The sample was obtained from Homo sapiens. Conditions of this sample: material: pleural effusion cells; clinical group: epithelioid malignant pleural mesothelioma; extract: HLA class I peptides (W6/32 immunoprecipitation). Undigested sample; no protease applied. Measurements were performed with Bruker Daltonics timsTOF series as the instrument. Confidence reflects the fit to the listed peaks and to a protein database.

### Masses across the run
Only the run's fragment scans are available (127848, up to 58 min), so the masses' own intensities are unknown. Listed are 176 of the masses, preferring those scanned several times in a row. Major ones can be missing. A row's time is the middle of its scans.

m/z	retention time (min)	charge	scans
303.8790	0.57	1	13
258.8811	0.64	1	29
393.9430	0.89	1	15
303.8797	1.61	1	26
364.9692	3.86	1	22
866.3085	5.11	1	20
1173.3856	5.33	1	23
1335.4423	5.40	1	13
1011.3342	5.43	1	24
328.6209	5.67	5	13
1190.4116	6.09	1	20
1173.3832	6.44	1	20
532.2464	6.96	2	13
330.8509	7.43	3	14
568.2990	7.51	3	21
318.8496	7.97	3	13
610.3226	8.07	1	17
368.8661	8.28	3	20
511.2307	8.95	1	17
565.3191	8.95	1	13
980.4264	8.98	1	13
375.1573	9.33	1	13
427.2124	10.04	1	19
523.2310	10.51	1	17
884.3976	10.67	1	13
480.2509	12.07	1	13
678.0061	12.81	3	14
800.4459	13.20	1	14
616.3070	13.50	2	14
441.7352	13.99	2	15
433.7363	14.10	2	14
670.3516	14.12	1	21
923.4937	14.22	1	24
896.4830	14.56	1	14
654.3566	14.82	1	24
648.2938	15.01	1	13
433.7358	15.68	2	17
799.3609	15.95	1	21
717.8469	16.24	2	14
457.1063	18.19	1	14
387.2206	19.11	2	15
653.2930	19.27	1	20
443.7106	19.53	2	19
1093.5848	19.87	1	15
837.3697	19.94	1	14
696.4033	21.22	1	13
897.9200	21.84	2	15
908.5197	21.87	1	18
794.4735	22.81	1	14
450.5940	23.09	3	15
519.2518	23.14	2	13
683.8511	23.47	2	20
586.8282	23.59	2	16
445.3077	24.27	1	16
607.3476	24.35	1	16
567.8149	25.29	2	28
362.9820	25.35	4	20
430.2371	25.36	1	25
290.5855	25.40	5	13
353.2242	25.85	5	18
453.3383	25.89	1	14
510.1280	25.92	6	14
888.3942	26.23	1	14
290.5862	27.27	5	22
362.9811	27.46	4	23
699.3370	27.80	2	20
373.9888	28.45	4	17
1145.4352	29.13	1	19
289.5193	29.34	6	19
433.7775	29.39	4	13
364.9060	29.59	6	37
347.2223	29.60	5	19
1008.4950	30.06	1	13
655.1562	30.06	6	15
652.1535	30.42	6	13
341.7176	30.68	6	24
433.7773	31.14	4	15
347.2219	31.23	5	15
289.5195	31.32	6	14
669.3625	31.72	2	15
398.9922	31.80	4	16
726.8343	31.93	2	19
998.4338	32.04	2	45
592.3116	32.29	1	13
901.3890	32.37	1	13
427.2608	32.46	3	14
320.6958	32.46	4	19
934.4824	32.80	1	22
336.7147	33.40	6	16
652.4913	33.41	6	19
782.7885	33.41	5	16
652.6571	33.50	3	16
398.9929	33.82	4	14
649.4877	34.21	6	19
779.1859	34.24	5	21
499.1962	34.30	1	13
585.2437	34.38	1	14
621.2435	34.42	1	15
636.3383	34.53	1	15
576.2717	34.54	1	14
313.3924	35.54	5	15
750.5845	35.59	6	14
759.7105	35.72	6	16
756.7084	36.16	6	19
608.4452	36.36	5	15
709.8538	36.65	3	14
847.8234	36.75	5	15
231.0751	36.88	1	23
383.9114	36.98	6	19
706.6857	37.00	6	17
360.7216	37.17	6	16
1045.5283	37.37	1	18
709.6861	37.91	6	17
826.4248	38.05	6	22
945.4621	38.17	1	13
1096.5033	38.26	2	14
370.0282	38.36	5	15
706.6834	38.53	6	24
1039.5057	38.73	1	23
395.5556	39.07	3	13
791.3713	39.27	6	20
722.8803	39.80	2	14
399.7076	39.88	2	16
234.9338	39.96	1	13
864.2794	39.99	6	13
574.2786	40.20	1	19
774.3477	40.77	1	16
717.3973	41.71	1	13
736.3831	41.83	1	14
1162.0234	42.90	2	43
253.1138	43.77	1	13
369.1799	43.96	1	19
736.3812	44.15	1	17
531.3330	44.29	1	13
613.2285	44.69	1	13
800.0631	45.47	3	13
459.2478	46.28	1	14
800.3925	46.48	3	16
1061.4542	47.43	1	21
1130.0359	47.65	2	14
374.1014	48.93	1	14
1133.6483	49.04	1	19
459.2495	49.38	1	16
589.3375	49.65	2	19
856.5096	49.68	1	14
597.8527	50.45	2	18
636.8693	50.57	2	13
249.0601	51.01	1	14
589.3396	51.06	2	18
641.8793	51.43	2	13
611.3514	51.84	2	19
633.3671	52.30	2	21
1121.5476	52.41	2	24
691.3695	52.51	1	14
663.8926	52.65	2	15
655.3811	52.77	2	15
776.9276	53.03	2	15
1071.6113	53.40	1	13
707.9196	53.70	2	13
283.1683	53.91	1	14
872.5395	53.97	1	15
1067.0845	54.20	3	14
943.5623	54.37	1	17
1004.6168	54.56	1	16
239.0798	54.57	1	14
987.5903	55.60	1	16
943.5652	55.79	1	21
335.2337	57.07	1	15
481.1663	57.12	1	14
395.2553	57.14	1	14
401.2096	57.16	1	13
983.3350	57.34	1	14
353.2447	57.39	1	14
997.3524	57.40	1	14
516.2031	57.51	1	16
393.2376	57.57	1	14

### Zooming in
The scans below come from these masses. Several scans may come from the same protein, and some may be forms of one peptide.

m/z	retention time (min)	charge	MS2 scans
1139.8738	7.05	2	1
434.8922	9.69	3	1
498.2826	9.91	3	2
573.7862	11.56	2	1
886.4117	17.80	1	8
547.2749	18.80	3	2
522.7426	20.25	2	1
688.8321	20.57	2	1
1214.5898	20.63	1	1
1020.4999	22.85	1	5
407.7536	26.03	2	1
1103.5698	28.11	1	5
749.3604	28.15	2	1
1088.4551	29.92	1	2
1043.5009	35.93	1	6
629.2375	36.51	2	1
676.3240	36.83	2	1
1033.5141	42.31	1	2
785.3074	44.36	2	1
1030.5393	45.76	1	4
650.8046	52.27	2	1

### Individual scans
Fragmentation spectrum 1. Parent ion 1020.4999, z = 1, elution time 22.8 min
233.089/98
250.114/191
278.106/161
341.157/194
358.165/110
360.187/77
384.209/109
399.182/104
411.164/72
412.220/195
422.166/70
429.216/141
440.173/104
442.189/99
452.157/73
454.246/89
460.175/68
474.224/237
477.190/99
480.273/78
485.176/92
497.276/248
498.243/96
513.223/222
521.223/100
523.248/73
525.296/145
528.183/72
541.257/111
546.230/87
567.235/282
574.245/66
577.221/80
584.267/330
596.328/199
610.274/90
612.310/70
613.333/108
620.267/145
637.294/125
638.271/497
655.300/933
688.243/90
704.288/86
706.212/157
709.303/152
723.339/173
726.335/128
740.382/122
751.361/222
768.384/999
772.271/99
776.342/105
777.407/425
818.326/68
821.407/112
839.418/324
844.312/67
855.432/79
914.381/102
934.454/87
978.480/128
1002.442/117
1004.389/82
Peak assignments: 777.407 -> y8; 442.189 -> b4; 513.223 -> b5; 584.267 -> b6; 655.300 -> b7; 768.384 -> b8; 839.418 -> b9; 567.235 -> b6-NH3; 637.294 -> b7-H2O; 638.271 -> b7-NH3; 751.361 -> b8-NH3; 821.407 -> b9-H2O; 740.382 -> a8; 399.182 -> internal EPTA; 412.220 -> internal PTAAA; 525.296 -> internal PTAAAI
Candidate peptides:
  NEPTAAAIAY 0.95
Protein: Heat shock cognate 71 kDa protein (HSPA8, P11142) (or a close relative)

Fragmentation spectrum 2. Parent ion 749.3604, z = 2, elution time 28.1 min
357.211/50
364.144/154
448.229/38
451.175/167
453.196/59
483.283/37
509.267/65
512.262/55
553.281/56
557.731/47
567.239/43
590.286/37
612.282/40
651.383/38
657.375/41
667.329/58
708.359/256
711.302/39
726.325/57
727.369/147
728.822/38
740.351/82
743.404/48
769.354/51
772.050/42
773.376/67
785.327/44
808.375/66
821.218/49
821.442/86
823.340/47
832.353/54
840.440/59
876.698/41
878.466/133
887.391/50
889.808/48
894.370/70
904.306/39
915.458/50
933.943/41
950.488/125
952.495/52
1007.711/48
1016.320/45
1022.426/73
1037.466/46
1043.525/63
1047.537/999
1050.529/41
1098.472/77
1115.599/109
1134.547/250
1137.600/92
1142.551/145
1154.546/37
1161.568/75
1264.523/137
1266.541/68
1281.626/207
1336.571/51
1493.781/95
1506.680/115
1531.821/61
Peak assignments: 509.267 -> y4; 708.359 -> y6; 821.442 -> y7; 950.488 -> y8; 1047.537 -> y9; 1134.547 -> y10; 1281.626 -> y11; 364.144 -> b3; 451.175 -> b4; 740.351 -> precursor-H2O++
Candidate peptides:
  SEFSPELQASFQK 0.99
Protein: Hemoglobin fetal subunit beta (P02081, Bos taurus) (or a close relative), a common contaminant

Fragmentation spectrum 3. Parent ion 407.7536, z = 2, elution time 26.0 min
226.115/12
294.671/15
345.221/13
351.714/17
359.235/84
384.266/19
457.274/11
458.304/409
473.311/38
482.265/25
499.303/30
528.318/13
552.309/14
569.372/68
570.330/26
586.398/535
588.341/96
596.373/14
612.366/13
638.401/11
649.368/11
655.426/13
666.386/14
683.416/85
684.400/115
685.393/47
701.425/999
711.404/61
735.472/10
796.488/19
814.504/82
Peak assignments: none made
Candidate peptides: not identified

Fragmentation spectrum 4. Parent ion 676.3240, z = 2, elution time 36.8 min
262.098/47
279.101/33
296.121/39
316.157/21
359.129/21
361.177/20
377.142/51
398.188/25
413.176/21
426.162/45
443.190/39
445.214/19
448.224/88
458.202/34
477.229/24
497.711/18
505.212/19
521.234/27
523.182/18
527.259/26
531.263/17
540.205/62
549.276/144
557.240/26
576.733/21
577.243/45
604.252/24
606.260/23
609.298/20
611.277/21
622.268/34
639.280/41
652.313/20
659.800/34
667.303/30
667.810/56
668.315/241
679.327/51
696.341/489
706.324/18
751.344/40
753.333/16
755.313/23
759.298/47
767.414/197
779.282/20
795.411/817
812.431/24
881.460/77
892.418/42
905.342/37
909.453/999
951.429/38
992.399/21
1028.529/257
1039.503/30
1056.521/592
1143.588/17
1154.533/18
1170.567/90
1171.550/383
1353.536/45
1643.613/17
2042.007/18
Peak assignments: 296.121 -> y2; 443.190 -> y3; 557.240 -> y4; 448.224 -> b3; 549.276 -> b4; 696.341 -> b5; 795.411 -> b6; 909.453 -> b7; 1056.521 -> b8; 1170.567 -> b9; 279.101 -> y2-NH3; 426.162 -> y3-NH3; 540.205 -> y4-NH3; 639.280 -> y5-NH3; 531.263 -> b4-H2O; 892.418 -> b7-NH3; 1039.503 -> b8-NH3; 767.414 -> a6; 881.460 -> a7; 1028.529 -> a8; 667.810 -> precursor-NH3++
Candidate peptides:
  RYQTFVNFNY 0.99
Protein: Tripartite motif-containing protein 5 (TRIM5, Q9C035)

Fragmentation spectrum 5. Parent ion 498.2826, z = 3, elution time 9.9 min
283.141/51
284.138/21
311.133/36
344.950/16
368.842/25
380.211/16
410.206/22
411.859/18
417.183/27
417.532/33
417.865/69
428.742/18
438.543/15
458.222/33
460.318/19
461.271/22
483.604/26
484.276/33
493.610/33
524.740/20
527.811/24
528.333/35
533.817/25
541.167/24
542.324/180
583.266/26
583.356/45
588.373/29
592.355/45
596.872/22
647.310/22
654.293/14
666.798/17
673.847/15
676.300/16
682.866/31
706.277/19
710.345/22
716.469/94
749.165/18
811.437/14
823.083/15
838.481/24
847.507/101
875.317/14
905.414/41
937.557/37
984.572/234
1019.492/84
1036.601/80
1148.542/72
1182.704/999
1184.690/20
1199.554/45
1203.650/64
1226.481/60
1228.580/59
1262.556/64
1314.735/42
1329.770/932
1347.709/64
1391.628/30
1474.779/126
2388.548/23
Peak assignments: 460.318 -> y4; 588.373 -> y5; 716.469 -> y6; 847.507 -> y7; 984.572 -> y8; 542.324 -> y9++; 1182.704 -> y10; 1329.770 -> y11; 311.133 -> b2; 410.206 -> b3; 673.847 -> b11++; 484.276 -> y8-NH3++; 533.817 -> y9-NH3++; 583.356 -> y10-NH3++; 283.141 -> a2
Candidate peptides:
  YFVVHMKQKGKK 0.99
Protein: Protein S100-A10 (S100A10, P60903)

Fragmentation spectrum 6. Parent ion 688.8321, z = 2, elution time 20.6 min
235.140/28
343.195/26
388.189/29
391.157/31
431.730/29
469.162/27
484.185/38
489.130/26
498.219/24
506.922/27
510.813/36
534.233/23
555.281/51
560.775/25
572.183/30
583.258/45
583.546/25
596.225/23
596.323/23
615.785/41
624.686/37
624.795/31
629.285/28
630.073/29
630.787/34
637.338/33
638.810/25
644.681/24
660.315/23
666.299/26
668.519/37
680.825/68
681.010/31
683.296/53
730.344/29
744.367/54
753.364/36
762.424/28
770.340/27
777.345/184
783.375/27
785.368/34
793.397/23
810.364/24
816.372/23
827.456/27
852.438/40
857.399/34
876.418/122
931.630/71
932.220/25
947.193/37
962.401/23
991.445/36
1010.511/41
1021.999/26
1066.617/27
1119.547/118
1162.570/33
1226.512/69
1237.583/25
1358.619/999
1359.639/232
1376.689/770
Peak assignments: 777.345 -> y5; 991.445 -> y7; 1119.547 -> y8; 624.795 -> y9++; 876.418 -> b7; 615.785 -> y9-H2O++; 484.185 -> b4-NH3; 583.258 -> b5-NH3; 730.344 -> b6-NH3
Candidate peptides:
  QEKDVFERYY 0.90
Protein: Cullin-3 (CUL3, Q13618)

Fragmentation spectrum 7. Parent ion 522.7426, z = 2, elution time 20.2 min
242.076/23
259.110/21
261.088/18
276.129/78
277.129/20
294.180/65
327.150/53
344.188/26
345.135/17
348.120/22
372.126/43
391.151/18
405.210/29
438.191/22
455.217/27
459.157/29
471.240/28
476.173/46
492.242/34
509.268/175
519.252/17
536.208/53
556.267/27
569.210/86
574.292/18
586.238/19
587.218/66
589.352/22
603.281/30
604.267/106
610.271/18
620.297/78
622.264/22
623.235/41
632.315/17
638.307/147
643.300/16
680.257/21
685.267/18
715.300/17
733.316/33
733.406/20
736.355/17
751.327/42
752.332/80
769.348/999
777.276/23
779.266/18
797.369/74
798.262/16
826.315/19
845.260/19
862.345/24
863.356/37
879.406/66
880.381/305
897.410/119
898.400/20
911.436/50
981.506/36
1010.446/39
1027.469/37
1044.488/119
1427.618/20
Peak assignments: 294.180 -> y2; 509.268 -> y4; 638.307 -> y5; 769.348 -> y6; 897.410 -> y7; 276.129 -> b2; 536.208 -> b4; 623.235 -> b5; 751.327 -> b6; 879.406 -> b7; 405.210 -> y3-NH3; 492.242 -> y4-NH3; 620.297 -> y5-H2O; 752.332 -> y6-NH3; 880.381 -> y7-NH3; 259.110 -> b2-NH3; 733.316 -> b6-H2O; 862.345 -> b7-NH3; 261.088 -> internal ME; 344.188 -> internal SQK; 345.135 -> internal ESQ; 348.120 -> internal MES; 476.173 -> internal QMES; 277.129 -> b2 iso1; 898.400 -> y7 iso1
Candidate peptides:
  FQMESQKF 0.99
Protein: Cullin-3 (CUL3, Q13618)

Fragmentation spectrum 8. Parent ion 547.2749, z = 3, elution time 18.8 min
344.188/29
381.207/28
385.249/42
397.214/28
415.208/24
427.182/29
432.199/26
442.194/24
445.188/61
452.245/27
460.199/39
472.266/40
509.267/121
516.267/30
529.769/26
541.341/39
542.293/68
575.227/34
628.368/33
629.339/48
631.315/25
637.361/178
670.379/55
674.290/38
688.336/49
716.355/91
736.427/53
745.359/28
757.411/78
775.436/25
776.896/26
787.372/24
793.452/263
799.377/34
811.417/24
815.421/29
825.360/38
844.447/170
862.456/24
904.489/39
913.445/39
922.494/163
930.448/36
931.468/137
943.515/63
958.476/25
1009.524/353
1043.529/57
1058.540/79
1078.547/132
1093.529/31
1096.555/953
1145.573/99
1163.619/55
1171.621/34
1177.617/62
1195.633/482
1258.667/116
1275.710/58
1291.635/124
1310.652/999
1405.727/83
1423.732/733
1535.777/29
Peak assignments: 381.207 -> y3; 452.245 -> y4; 509.267 -> y5; 637.361 -> y6; 736.427 -> y7; 793.452 -> y8; 922.494 -> y9; 1009.524 -> y10; 1096.555 -> y11; 1195.633 -> y12; 1310.652 -> y13; 1423.732 -> y14; 776.896 -> y15++; 445.188 -> b4; 775.436 -> y8-H2O; 904.489 -> y9-H2O; 1078.547 -> y11-H2O; 1177.617 -> y12-H2O; 1405.727 -> y14-H2O; 427.182 -> b4-H2O; 344.188 -> internal GAKS; 385.249 -> internal KGAK
Candidate peptides:
  SEIDVSSEGVKGAKSF 0.99
Protein: EF-hand domain-containing protein D2 (EFHD2, Q96C19)

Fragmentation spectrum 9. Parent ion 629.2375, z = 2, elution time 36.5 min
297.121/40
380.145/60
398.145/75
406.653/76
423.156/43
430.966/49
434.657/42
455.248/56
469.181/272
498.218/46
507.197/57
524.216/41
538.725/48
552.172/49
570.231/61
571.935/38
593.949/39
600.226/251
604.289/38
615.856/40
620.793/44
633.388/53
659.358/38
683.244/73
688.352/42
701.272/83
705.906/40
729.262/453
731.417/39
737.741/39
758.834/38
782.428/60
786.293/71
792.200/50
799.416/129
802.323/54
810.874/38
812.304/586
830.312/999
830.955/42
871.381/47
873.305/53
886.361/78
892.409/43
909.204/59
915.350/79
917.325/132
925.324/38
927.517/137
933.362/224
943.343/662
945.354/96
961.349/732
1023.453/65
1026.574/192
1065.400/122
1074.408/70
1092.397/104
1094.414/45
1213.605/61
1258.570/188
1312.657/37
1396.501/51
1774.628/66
Peak assignments: 297.121 -> y2; 398.145 -> b3; 469.181 -> b4; 600.226 -> b5; 729.262 -> b6; 830.312 -> b7; 961.349 -> b8; 1092.397 -> b9; 812.304 -> b7-H2O; 406.653 -> b7-H2O++; 943.343 -> b8-H2O; 701.272 -> a6; 802.323 -> a7; 933.362 -> a8
Candidate peptides:
  MEHAMETMMF 0.99
Protein: Protein S100-A10 (S100A10, P60903)

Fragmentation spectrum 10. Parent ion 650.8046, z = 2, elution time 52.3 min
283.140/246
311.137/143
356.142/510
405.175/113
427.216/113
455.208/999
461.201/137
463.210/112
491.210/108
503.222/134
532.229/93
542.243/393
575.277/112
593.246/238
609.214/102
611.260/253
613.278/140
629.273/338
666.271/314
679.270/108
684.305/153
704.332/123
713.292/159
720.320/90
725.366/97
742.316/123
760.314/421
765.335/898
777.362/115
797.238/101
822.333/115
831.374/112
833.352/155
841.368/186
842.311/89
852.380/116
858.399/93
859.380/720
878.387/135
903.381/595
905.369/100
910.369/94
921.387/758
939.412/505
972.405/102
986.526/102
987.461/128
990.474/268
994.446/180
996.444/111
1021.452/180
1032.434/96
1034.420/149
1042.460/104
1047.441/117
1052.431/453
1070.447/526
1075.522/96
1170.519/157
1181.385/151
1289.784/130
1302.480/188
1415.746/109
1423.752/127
Peak assignments: 990.474 -> y9; 311.137 -> b2; 666.271 -> b5; 765.335 -> b6; 852.380 -> b7; 939.412 -> b8; 1070.447 -> b9; 921.387 -> b8-H2O; 1052.431 -> b9-H2O; 283.140 -> a2; 1042.460 -> a9; 356.142 -> internal PEE; 405.175 -> internal VSSM; 455.208 -> internal PEEV; 542.243 -> internal PEEVS; 629.273 -> internal PEEVSS
Candidate peptides:
  FYPEEVSSMVL 0.99
Protein: Heat shock cognate 71 kDa protein (HSPA8, P11142)

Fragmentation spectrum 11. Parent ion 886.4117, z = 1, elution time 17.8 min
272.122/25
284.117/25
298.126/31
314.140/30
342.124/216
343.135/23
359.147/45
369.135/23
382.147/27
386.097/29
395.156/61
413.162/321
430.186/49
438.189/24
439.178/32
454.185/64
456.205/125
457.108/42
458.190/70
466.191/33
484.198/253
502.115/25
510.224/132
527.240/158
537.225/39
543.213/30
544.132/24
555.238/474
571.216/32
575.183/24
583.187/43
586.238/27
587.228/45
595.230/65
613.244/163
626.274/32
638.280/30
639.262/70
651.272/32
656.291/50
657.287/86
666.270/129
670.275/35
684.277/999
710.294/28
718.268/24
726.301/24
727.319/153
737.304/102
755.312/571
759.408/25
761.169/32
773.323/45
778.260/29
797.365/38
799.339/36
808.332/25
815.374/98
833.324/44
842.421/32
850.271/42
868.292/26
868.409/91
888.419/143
Peak assignments: 815.374 -> y8; 284.117 -> b3; 413.162 -> b4; 484.198 -> b5; 555.238 -> b6; 684.277 -> b7; 755.312 -> b8; 797.365 -> y8-H2O; 395.156 -> b4-H2O; 466.191 -> b5-H2O; 537.225 -> b6-H2O; 666.270 -> b7-H2O; 737.304 -> b8-H2O; 456.205 -> a5; 527.240 -> a6; 727.319 -> a8; 272.122 -> internal EAA; 342.124 -> internal PDE; 613.244 -> internal PDEAAE
Candidate peptides:
  APDEAAEAL 0.99
Protein: EF-hand domain-containing protein D2 (EFHD2, Q96C19)

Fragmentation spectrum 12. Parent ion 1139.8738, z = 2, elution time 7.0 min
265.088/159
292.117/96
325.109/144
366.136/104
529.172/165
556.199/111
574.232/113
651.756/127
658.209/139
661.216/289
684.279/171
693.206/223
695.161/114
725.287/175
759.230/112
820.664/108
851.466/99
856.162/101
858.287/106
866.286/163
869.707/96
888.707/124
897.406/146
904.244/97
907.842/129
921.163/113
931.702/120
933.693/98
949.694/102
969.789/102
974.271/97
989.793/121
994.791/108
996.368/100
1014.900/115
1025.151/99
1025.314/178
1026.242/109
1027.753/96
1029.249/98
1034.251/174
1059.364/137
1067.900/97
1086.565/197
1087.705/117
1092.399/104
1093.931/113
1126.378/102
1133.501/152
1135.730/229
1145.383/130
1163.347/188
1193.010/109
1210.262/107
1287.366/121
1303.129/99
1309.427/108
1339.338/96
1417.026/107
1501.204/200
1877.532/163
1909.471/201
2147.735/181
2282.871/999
Peak assignments: none made
Candidate peptides: no reliable match

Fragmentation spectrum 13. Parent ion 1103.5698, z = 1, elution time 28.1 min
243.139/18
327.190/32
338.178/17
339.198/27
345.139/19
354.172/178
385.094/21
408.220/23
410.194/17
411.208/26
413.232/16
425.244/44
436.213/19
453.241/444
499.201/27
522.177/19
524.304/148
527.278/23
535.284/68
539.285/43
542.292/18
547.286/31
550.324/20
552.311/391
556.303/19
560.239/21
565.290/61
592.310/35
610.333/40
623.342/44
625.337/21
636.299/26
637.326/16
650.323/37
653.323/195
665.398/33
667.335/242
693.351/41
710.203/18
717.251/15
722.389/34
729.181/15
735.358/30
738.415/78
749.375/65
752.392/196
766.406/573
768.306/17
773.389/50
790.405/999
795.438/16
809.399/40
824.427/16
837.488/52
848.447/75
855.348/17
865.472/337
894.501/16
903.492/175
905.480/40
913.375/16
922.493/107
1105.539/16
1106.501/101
Peak assignments: 565.290 -> y5; 693.351 -> y6; 790.405 -> y7; 903.492 -> y8; 539.285 -> b5; 667.335 -> b6; 766.406 -> b7; 865.472 -> b8; 922.493 -> b9; 773.389 -> y7-NH3; 749.375 -> b7-NH3; 848.447 -> b8-NH3; 905.480 -> b9-NH3; 738.415 -> a7; 837.488 -> a8; 894.501 -> a9; 339.198 -> internal IPQ; 354.172 -> internal PQQ; 453.241 -> internal PQQV; 552.311 -> internal PQQVV
Candidate peptides:
  AEIPQQVVGY 0.99
Protein: Copine-3 (CPNE3, O75131)

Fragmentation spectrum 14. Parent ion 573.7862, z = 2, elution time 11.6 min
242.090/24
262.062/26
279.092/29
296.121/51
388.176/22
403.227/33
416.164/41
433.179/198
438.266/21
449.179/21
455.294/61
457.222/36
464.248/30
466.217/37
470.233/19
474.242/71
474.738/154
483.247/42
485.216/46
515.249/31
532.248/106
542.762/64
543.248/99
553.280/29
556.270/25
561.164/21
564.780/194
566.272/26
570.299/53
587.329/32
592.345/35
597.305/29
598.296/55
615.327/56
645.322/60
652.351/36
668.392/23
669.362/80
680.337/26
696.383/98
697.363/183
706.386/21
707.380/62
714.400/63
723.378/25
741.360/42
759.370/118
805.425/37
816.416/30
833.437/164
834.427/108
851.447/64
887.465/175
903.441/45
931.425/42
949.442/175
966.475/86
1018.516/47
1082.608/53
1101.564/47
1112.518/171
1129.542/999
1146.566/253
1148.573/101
Peak assignments: 296.121 -> y2; 433.179 -> y3; 532.248 -> y4; 645.322 -> y5; 759.370 -> y6; 887.465 -> y7; 1018.516 -> y8; 615.327 -> b5; 714.400 -> b6; 851.447 -> b7; 483.247 -> b8++; 279.092 -> y2-NH3; 242.090 -> b2-H2O; 485.216 -> b4-NH3; 597.305 -> b5-H2O; 598.296 -> b5-NH3; 696.383 -> b6-H2O; 697.363 -> b6-NH3; 833.437 -> b7-H2O; 834.427 -> b7-NH3; 474.242 -> b8-H2O++; 474.738 -> b8-NH3++; 587.329 -> a5; 564.780 -> precursor-H2O++; 1146.566 -> precursor; 455.294 -> internal KNIV
Candidate peptides:
  QMKNIVHNY 0.99
Protein: Epsin-1 (EPN1, Q9Y6I3)

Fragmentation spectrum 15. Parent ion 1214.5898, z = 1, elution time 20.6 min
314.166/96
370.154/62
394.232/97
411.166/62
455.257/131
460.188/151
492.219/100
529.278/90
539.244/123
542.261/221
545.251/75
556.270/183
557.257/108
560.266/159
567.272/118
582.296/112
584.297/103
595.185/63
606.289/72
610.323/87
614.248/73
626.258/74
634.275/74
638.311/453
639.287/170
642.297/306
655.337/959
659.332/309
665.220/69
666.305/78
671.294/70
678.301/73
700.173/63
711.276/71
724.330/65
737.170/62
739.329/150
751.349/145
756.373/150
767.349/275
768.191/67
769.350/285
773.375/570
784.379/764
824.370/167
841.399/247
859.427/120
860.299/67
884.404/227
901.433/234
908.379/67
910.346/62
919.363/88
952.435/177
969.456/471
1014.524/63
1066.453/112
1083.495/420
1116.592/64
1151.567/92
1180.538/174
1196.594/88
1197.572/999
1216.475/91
Peak assignments: 560.266 -> y5; 659.332 -> y6; 773.375 -> y7; 901.433 -> y8; 1014.524 -> y9; 314.166 -> b3; 556.270 -> b5; 655.337 -> b6; 784.379 -> b7; 841.399 -> b8; 969.456 -> b9; 1083.495 -> b10; 884.404 -> y8-NH3; 539.244 -> b5-NH3; 638.311 -> b6-NH3; 767.349 -> b7-NH3; 824.370 -> b8-NH3; 952.435 -> b9-NH3; 1196.594 -> precursor-H2O; 1197.572 -> precursor-NH3; 455.257 -> internal IQNV
Candidate peptides:
  AEIQNVEGQNL 0.99
Protein: Nuclear body protein SP140 (SP140, Q13342)

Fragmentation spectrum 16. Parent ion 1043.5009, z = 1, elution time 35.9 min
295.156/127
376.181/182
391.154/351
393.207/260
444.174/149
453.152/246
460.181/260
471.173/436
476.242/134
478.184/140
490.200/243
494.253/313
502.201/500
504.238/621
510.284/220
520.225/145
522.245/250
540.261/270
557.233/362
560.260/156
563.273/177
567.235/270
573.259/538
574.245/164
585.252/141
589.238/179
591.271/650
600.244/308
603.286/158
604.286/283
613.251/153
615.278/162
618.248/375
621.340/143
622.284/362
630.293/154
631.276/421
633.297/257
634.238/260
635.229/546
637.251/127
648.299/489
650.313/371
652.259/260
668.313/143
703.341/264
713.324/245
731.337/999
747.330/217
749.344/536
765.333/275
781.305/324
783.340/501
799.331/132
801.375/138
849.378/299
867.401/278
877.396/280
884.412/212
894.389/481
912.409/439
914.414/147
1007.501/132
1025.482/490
Peak assignments: 295.156 -> y2; 540.261 -> y5; 668.313 -> y6; 783.340 -> y7; 376.181 -> b3; 504.238 -> b4; 591.271 -> b5; 648.299 -> b6; 749.344 -> b7; 912.409 -> b8; 522.245 -> y5-H2O; 650.313 -> y6-H2O; 765.333 -> y7-H2O; 573.259 -> b5-H2O; 574.245 -> b5-NH3; 630.293 -> b6-H2O; 631.276 -> b6-NH3; 731.337 -> b7-H2O; 894.389 -> b8-H2O; 476.242 -> a4; 563.273 -> a5; 884.412 -> a8; 1025.482 -> precursor-H2O; 391.154 -> internal FDQ; 478.184 -> internal FDQS
Candidate peptides:
  IFDQSGTYL 0.99
Protein: Pre-mRNA-processing factor 19 (PRPF19, Q9UMS4)

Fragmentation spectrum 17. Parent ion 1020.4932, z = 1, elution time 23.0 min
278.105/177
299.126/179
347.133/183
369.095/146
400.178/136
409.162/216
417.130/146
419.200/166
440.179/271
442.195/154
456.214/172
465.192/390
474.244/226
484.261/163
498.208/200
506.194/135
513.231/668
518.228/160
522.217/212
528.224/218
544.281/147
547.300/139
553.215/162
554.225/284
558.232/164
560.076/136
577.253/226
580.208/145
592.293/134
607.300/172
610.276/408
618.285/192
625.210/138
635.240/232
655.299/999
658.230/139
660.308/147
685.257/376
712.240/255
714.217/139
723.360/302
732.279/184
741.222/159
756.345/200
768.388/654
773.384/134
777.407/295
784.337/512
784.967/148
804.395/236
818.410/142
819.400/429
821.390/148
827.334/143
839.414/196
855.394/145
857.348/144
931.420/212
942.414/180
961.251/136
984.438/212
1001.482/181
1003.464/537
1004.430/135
The same precursor as scan 1 and at about the same time. Shared peaks include that scan's b4, b5, b7, b8, b9 and y8.
Peak assignments: 777.407 -> y8; 442.195 -> b4; 513.231 -> b5; 655.299 -> b7; 768.388 -> b8; 839.414 -> b9; 821.390 -> b9-H2O; 1003.464 -> precursor-NH3
Candidate peptides:
  NEPTAAAIAY 0.95
Protein: Heat shock cognate 71 kDa protein (HSPA8, P11142) (or a close relative)

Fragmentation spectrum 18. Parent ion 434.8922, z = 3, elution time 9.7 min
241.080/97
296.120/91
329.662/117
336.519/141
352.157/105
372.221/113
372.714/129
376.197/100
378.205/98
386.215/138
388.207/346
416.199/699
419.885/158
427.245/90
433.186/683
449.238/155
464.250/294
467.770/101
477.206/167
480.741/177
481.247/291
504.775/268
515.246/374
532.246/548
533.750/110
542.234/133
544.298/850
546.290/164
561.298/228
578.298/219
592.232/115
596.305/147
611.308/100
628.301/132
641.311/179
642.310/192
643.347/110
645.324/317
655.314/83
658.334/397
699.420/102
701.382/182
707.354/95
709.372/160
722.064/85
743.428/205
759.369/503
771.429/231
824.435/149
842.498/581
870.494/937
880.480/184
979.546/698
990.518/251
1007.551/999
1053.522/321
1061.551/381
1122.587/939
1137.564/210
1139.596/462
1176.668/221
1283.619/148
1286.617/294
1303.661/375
Against scan 14, the neutral mass is about 156.10 Da heavier. Recurring here: scan 14's y2, y3, y4, y5 and y6. Moved by the same mass, divided by the ion's charge: scan 14's b5 to 771.429 (b6 here), b6 to 870.494 (b7 here), b7 to 1007.551 (b8 here), b8++ to 561.298 (b9++ here).
Peak assignments: 296.120 -> y2; 433.186 -> y3; 532.246 -> y4; 645.324 -> y5; 759.369 -> y6; 416.199 -> b3; 544.298 -> b4; 658.334 -> b5; 771.429 -> b6; 386.215 -> b6++; 870.494 -> b7; 1007.551 -> b8; 561.298 -> b9++; 628.301 -> y5-NH3; 641.311 -> b5-NH3; 427.245 -> b7-NH3++; 990.518 -> b8-NH3; 388.207 -> a3; 743.428 -> a6; 842.498 -> a7; 979.546 -> a8; 464.250 -> internal NIVH
Candidate peptides:
  RQMKNIVHNY 0.99
Protein: Epsin-1 (EPN1, Q9Y6I3)

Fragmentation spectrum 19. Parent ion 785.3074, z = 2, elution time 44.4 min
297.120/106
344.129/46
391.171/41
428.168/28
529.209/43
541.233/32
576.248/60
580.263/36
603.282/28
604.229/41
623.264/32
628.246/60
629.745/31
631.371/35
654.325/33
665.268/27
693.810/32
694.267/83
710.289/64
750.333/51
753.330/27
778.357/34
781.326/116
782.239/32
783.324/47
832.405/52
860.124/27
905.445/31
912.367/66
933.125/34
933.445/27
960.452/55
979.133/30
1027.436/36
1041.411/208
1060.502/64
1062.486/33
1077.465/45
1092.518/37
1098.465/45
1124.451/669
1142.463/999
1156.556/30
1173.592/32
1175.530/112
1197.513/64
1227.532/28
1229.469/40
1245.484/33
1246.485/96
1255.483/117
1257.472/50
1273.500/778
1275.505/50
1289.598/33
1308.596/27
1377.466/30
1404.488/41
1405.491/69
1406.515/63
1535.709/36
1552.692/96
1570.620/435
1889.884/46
Compared with scan 9, this peptide measures about 312.14 Da heavier. Recurring here: scan 9's y2. Shifted by that mass: scan 9's b3 to 710.289 (b6 here), b4 to 781.326 (b7 here), b5 to 912.367 (b8 here), b6 to 1041.411 (b9 here), b7 to 1142.463 (b10 here).
Peak assignments: 297.120 -> y2; 428.168 -> y3; 529.209 -> y4; 1257.472 -> y10; 710.289 -> b6; 781.326 -> b7; 391.171 -> b7++; 912.367 -> b8; 1041.411 -> b9; 1142.463 -> b10; 1273.500 -> b11; 1124.451 -> b10-H2O; 1255.483 -> b11-H2O; 628.246 -> b11-H2O++; 694.267 -> b12-NH3++; 753.330 -> a7
Candidate peptides:
  PSQMEHAMETMMF 0.99
Protein: Protein S100-A10 (S100A10, P60903)

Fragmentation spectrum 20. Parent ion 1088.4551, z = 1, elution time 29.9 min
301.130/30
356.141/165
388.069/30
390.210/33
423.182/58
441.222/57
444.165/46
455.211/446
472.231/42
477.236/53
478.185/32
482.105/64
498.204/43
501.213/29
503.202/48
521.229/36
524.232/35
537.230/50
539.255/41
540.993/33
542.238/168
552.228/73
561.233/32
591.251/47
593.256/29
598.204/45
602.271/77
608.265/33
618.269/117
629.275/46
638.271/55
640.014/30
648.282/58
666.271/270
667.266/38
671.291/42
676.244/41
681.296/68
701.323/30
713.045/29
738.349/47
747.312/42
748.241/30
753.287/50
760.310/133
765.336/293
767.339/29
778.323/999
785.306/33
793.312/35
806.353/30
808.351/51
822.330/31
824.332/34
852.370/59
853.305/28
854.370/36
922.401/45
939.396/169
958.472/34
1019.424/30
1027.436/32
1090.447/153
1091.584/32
Compared with scan 10, the neutral mass is about 212.15 Da lighter. Recurring here: scan 10's b5, b6, b7 and b8. Moved by the same mass: scan 10's y9 to 778.323 (y7 here).
Peak assignments: 423.182 -> y4; 552.228 -> y5; 778.323 -> y7; 537.230 -> b4; 666.271 -> b5; 765.336 -> b6; 852.370 -> b7; 939.396 -> b8; 760.310 -> y7-H2O; 638.271 -> a5; 356.141 -> internal PEE; 455.211 -> internal PEEV; 542.238 -> internal PEEVS; 629.275 -> internal PEEVSS; 667.266 -> b5 iso1
Candidate peptides:
  FYPEEVSSM 0.99
Protein: Heat shock cognate 71 kDa protein (HSPA8, P11142)

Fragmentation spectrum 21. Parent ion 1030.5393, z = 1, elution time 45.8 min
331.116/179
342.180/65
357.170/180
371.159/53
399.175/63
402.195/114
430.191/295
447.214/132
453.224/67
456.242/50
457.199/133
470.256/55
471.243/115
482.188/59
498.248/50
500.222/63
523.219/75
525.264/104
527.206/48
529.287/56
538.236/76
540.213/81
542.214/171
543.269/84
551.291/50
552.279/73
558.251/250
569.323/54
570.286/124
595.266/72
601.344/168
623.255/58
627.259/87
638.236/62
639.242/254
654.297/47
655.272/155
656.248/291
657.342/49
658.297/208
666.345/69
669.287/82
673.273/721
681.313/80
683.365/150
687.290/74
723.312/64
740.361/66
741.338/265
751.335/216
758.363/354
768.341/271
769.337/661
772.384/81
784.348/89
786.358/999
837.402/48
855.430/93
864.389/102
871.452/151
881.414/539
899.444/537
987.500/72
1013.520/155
Peak assignments: 601.344 -> y5; 331.116 -> b3; 430.191 -> b4; 558.251 -> b5; 673.273 -> b6; 786.358 -> b7; 899.444 -> b8; 655.272 -> b6-H2O; 656.248 -> b6-NH3; 768.341 -> b7-H2O; 769.337 -> b7-NH3; 881.414 -> b8-H2O; 402.195 -> a4; 758.363 -> a7; 871.452 -> a8; 1013.520 -> precursor-NH3; 342.180 -> internal NVQ; 357.170 -> internal QDL; 456.242 -> internal VQDL; 457.199 -> internal NVQD; 470.256 -> internal QDLL
Candidate peptides:
  SENVQDLLL 0.99
Protein: Heat shock cognate 71 kDa protein (HSPA8, P11142) (or a close relative)

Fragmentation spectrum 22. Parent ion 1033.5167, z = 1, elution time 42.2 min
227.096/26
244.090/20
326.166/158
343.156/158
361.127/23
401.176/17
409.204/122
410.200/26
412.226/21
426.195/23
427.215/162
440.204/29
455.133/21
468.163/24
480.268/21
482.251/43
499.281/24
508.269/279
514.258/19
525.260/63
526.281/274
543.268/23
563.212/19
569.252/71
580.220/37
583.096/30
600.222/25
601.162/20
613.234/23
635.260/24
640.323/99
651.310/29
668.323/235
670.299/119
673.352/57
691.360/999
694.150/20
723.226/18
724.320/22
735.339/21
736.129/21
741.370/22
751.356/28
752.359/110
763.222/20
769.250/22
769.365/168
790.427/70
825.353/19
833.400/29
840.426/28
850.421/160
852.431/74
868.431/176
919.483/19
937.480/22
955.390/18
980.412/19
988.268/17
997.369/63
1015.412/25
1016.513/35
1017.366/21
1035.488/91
Peak assignments: 691.360 -> y6; 790.427 -> y7; 244.090 -> b2; 343.156 -> b3; 440.204 -> b4; 569.252 -> b5; 668.323 -> b6; 769.365 -> b7; 868.431 -> b8; 673.352 -> y6-H2O; 751.356 -> b7-H2O; 850.421 -> b8-H2O; 640.323 -> a6; 741.370 -> a7; 840.426 -> a8; 227.096 -> internal PE; 326.166 -> internal EVP; 427.215 -> internal PEVT; 526.281 -> internal PEVTV
Candidate peptides:
  NEVPEVTVF 0.99
Protein: HLA class II histocompatibility antigen, DQ alpha 1 chain (HLA-DQA1, P01909) (or a close relative)

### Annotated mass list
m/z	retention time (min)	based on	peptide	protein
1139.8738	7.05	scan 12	no label	-
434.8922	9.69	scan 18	RQMKNIVHNY	EPN1
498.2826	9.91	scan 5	YFVVHMKQKGKK	S100A10
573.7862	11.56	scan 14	QMKNIVHNY	EPN1
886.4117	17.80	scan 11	APDEAAEAL	EFHD2
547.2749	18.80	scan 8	SEIDVSSEGVKGAKSF	EFHD2
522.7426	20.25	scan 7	FQMESQKF	CUL3
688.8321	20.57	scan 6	QEKDVFERYY	CUL3
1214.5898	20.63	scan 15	AEIQNVEGQNL	SP140
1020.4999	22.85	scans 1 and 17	NEPTAAAIAY	HSPA8 (or a close relative)
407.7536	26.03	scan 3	no label	-
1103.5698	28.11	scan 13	AEIPQQVVGY	CPNE3
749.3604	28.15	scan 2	SEFSPELQASFQK	Hemoglobin fetal subunit beta (P02081) of Bos taurus (or a close relative), a contaminant
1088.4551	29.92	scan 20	FYPEEVSSM	HSPA8
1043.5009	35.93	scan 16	IFDQSGTYL	PRPF19
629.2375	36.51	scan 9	MEHAMETMMF	S100A10
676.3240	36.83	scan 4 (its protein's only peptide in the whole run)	RYQTFVNFNY	TRIM5 (rests on one peptide)
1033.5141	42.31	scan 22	NEVPEVTVF	HLA-DQA1 (or a close relative)
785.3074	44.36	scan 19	PSQMEHAMETMMF	S100A10
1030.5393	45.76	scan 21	SENVQDLLL	HSPA8 (or a close relative)
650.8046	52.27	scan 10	FYPEEVSSMVL	HSPA8

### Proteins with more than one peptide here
- Scans 1, 10, 17, 20 and 21: 4 peptides of Heat shock cognate 71 kDa protein (HSPA8, P11142). These scans cover residues 114-124, 174-183 and 385-393 of its 646 residues. 2 of the peptides could also come from a close relative.
- Scans 5, 9 and 19: 3 peptides of Protein S100-A10 (S100A10, P60903). These scans cover residues 2-14 and 86-97 of its 97 residues.
- Scans 6 and 7: 2 peptides of Cullin-3 (CUL3, Q13618). These scans cover residues 217-224 and 423-432 of its 768 residues.
- Scans 8 and 11: 2 peptides of EF-hand domain-containing protein D2 (EFHD2, Q96C19). These scans cover residues 40-48 and 178-193 of its 240 residues.
- Scans 14 and 18: 2 peptides of Epsin-1 (EPN1, Q9Y6I3). These scans cover residues 8-17 of its 576 residues.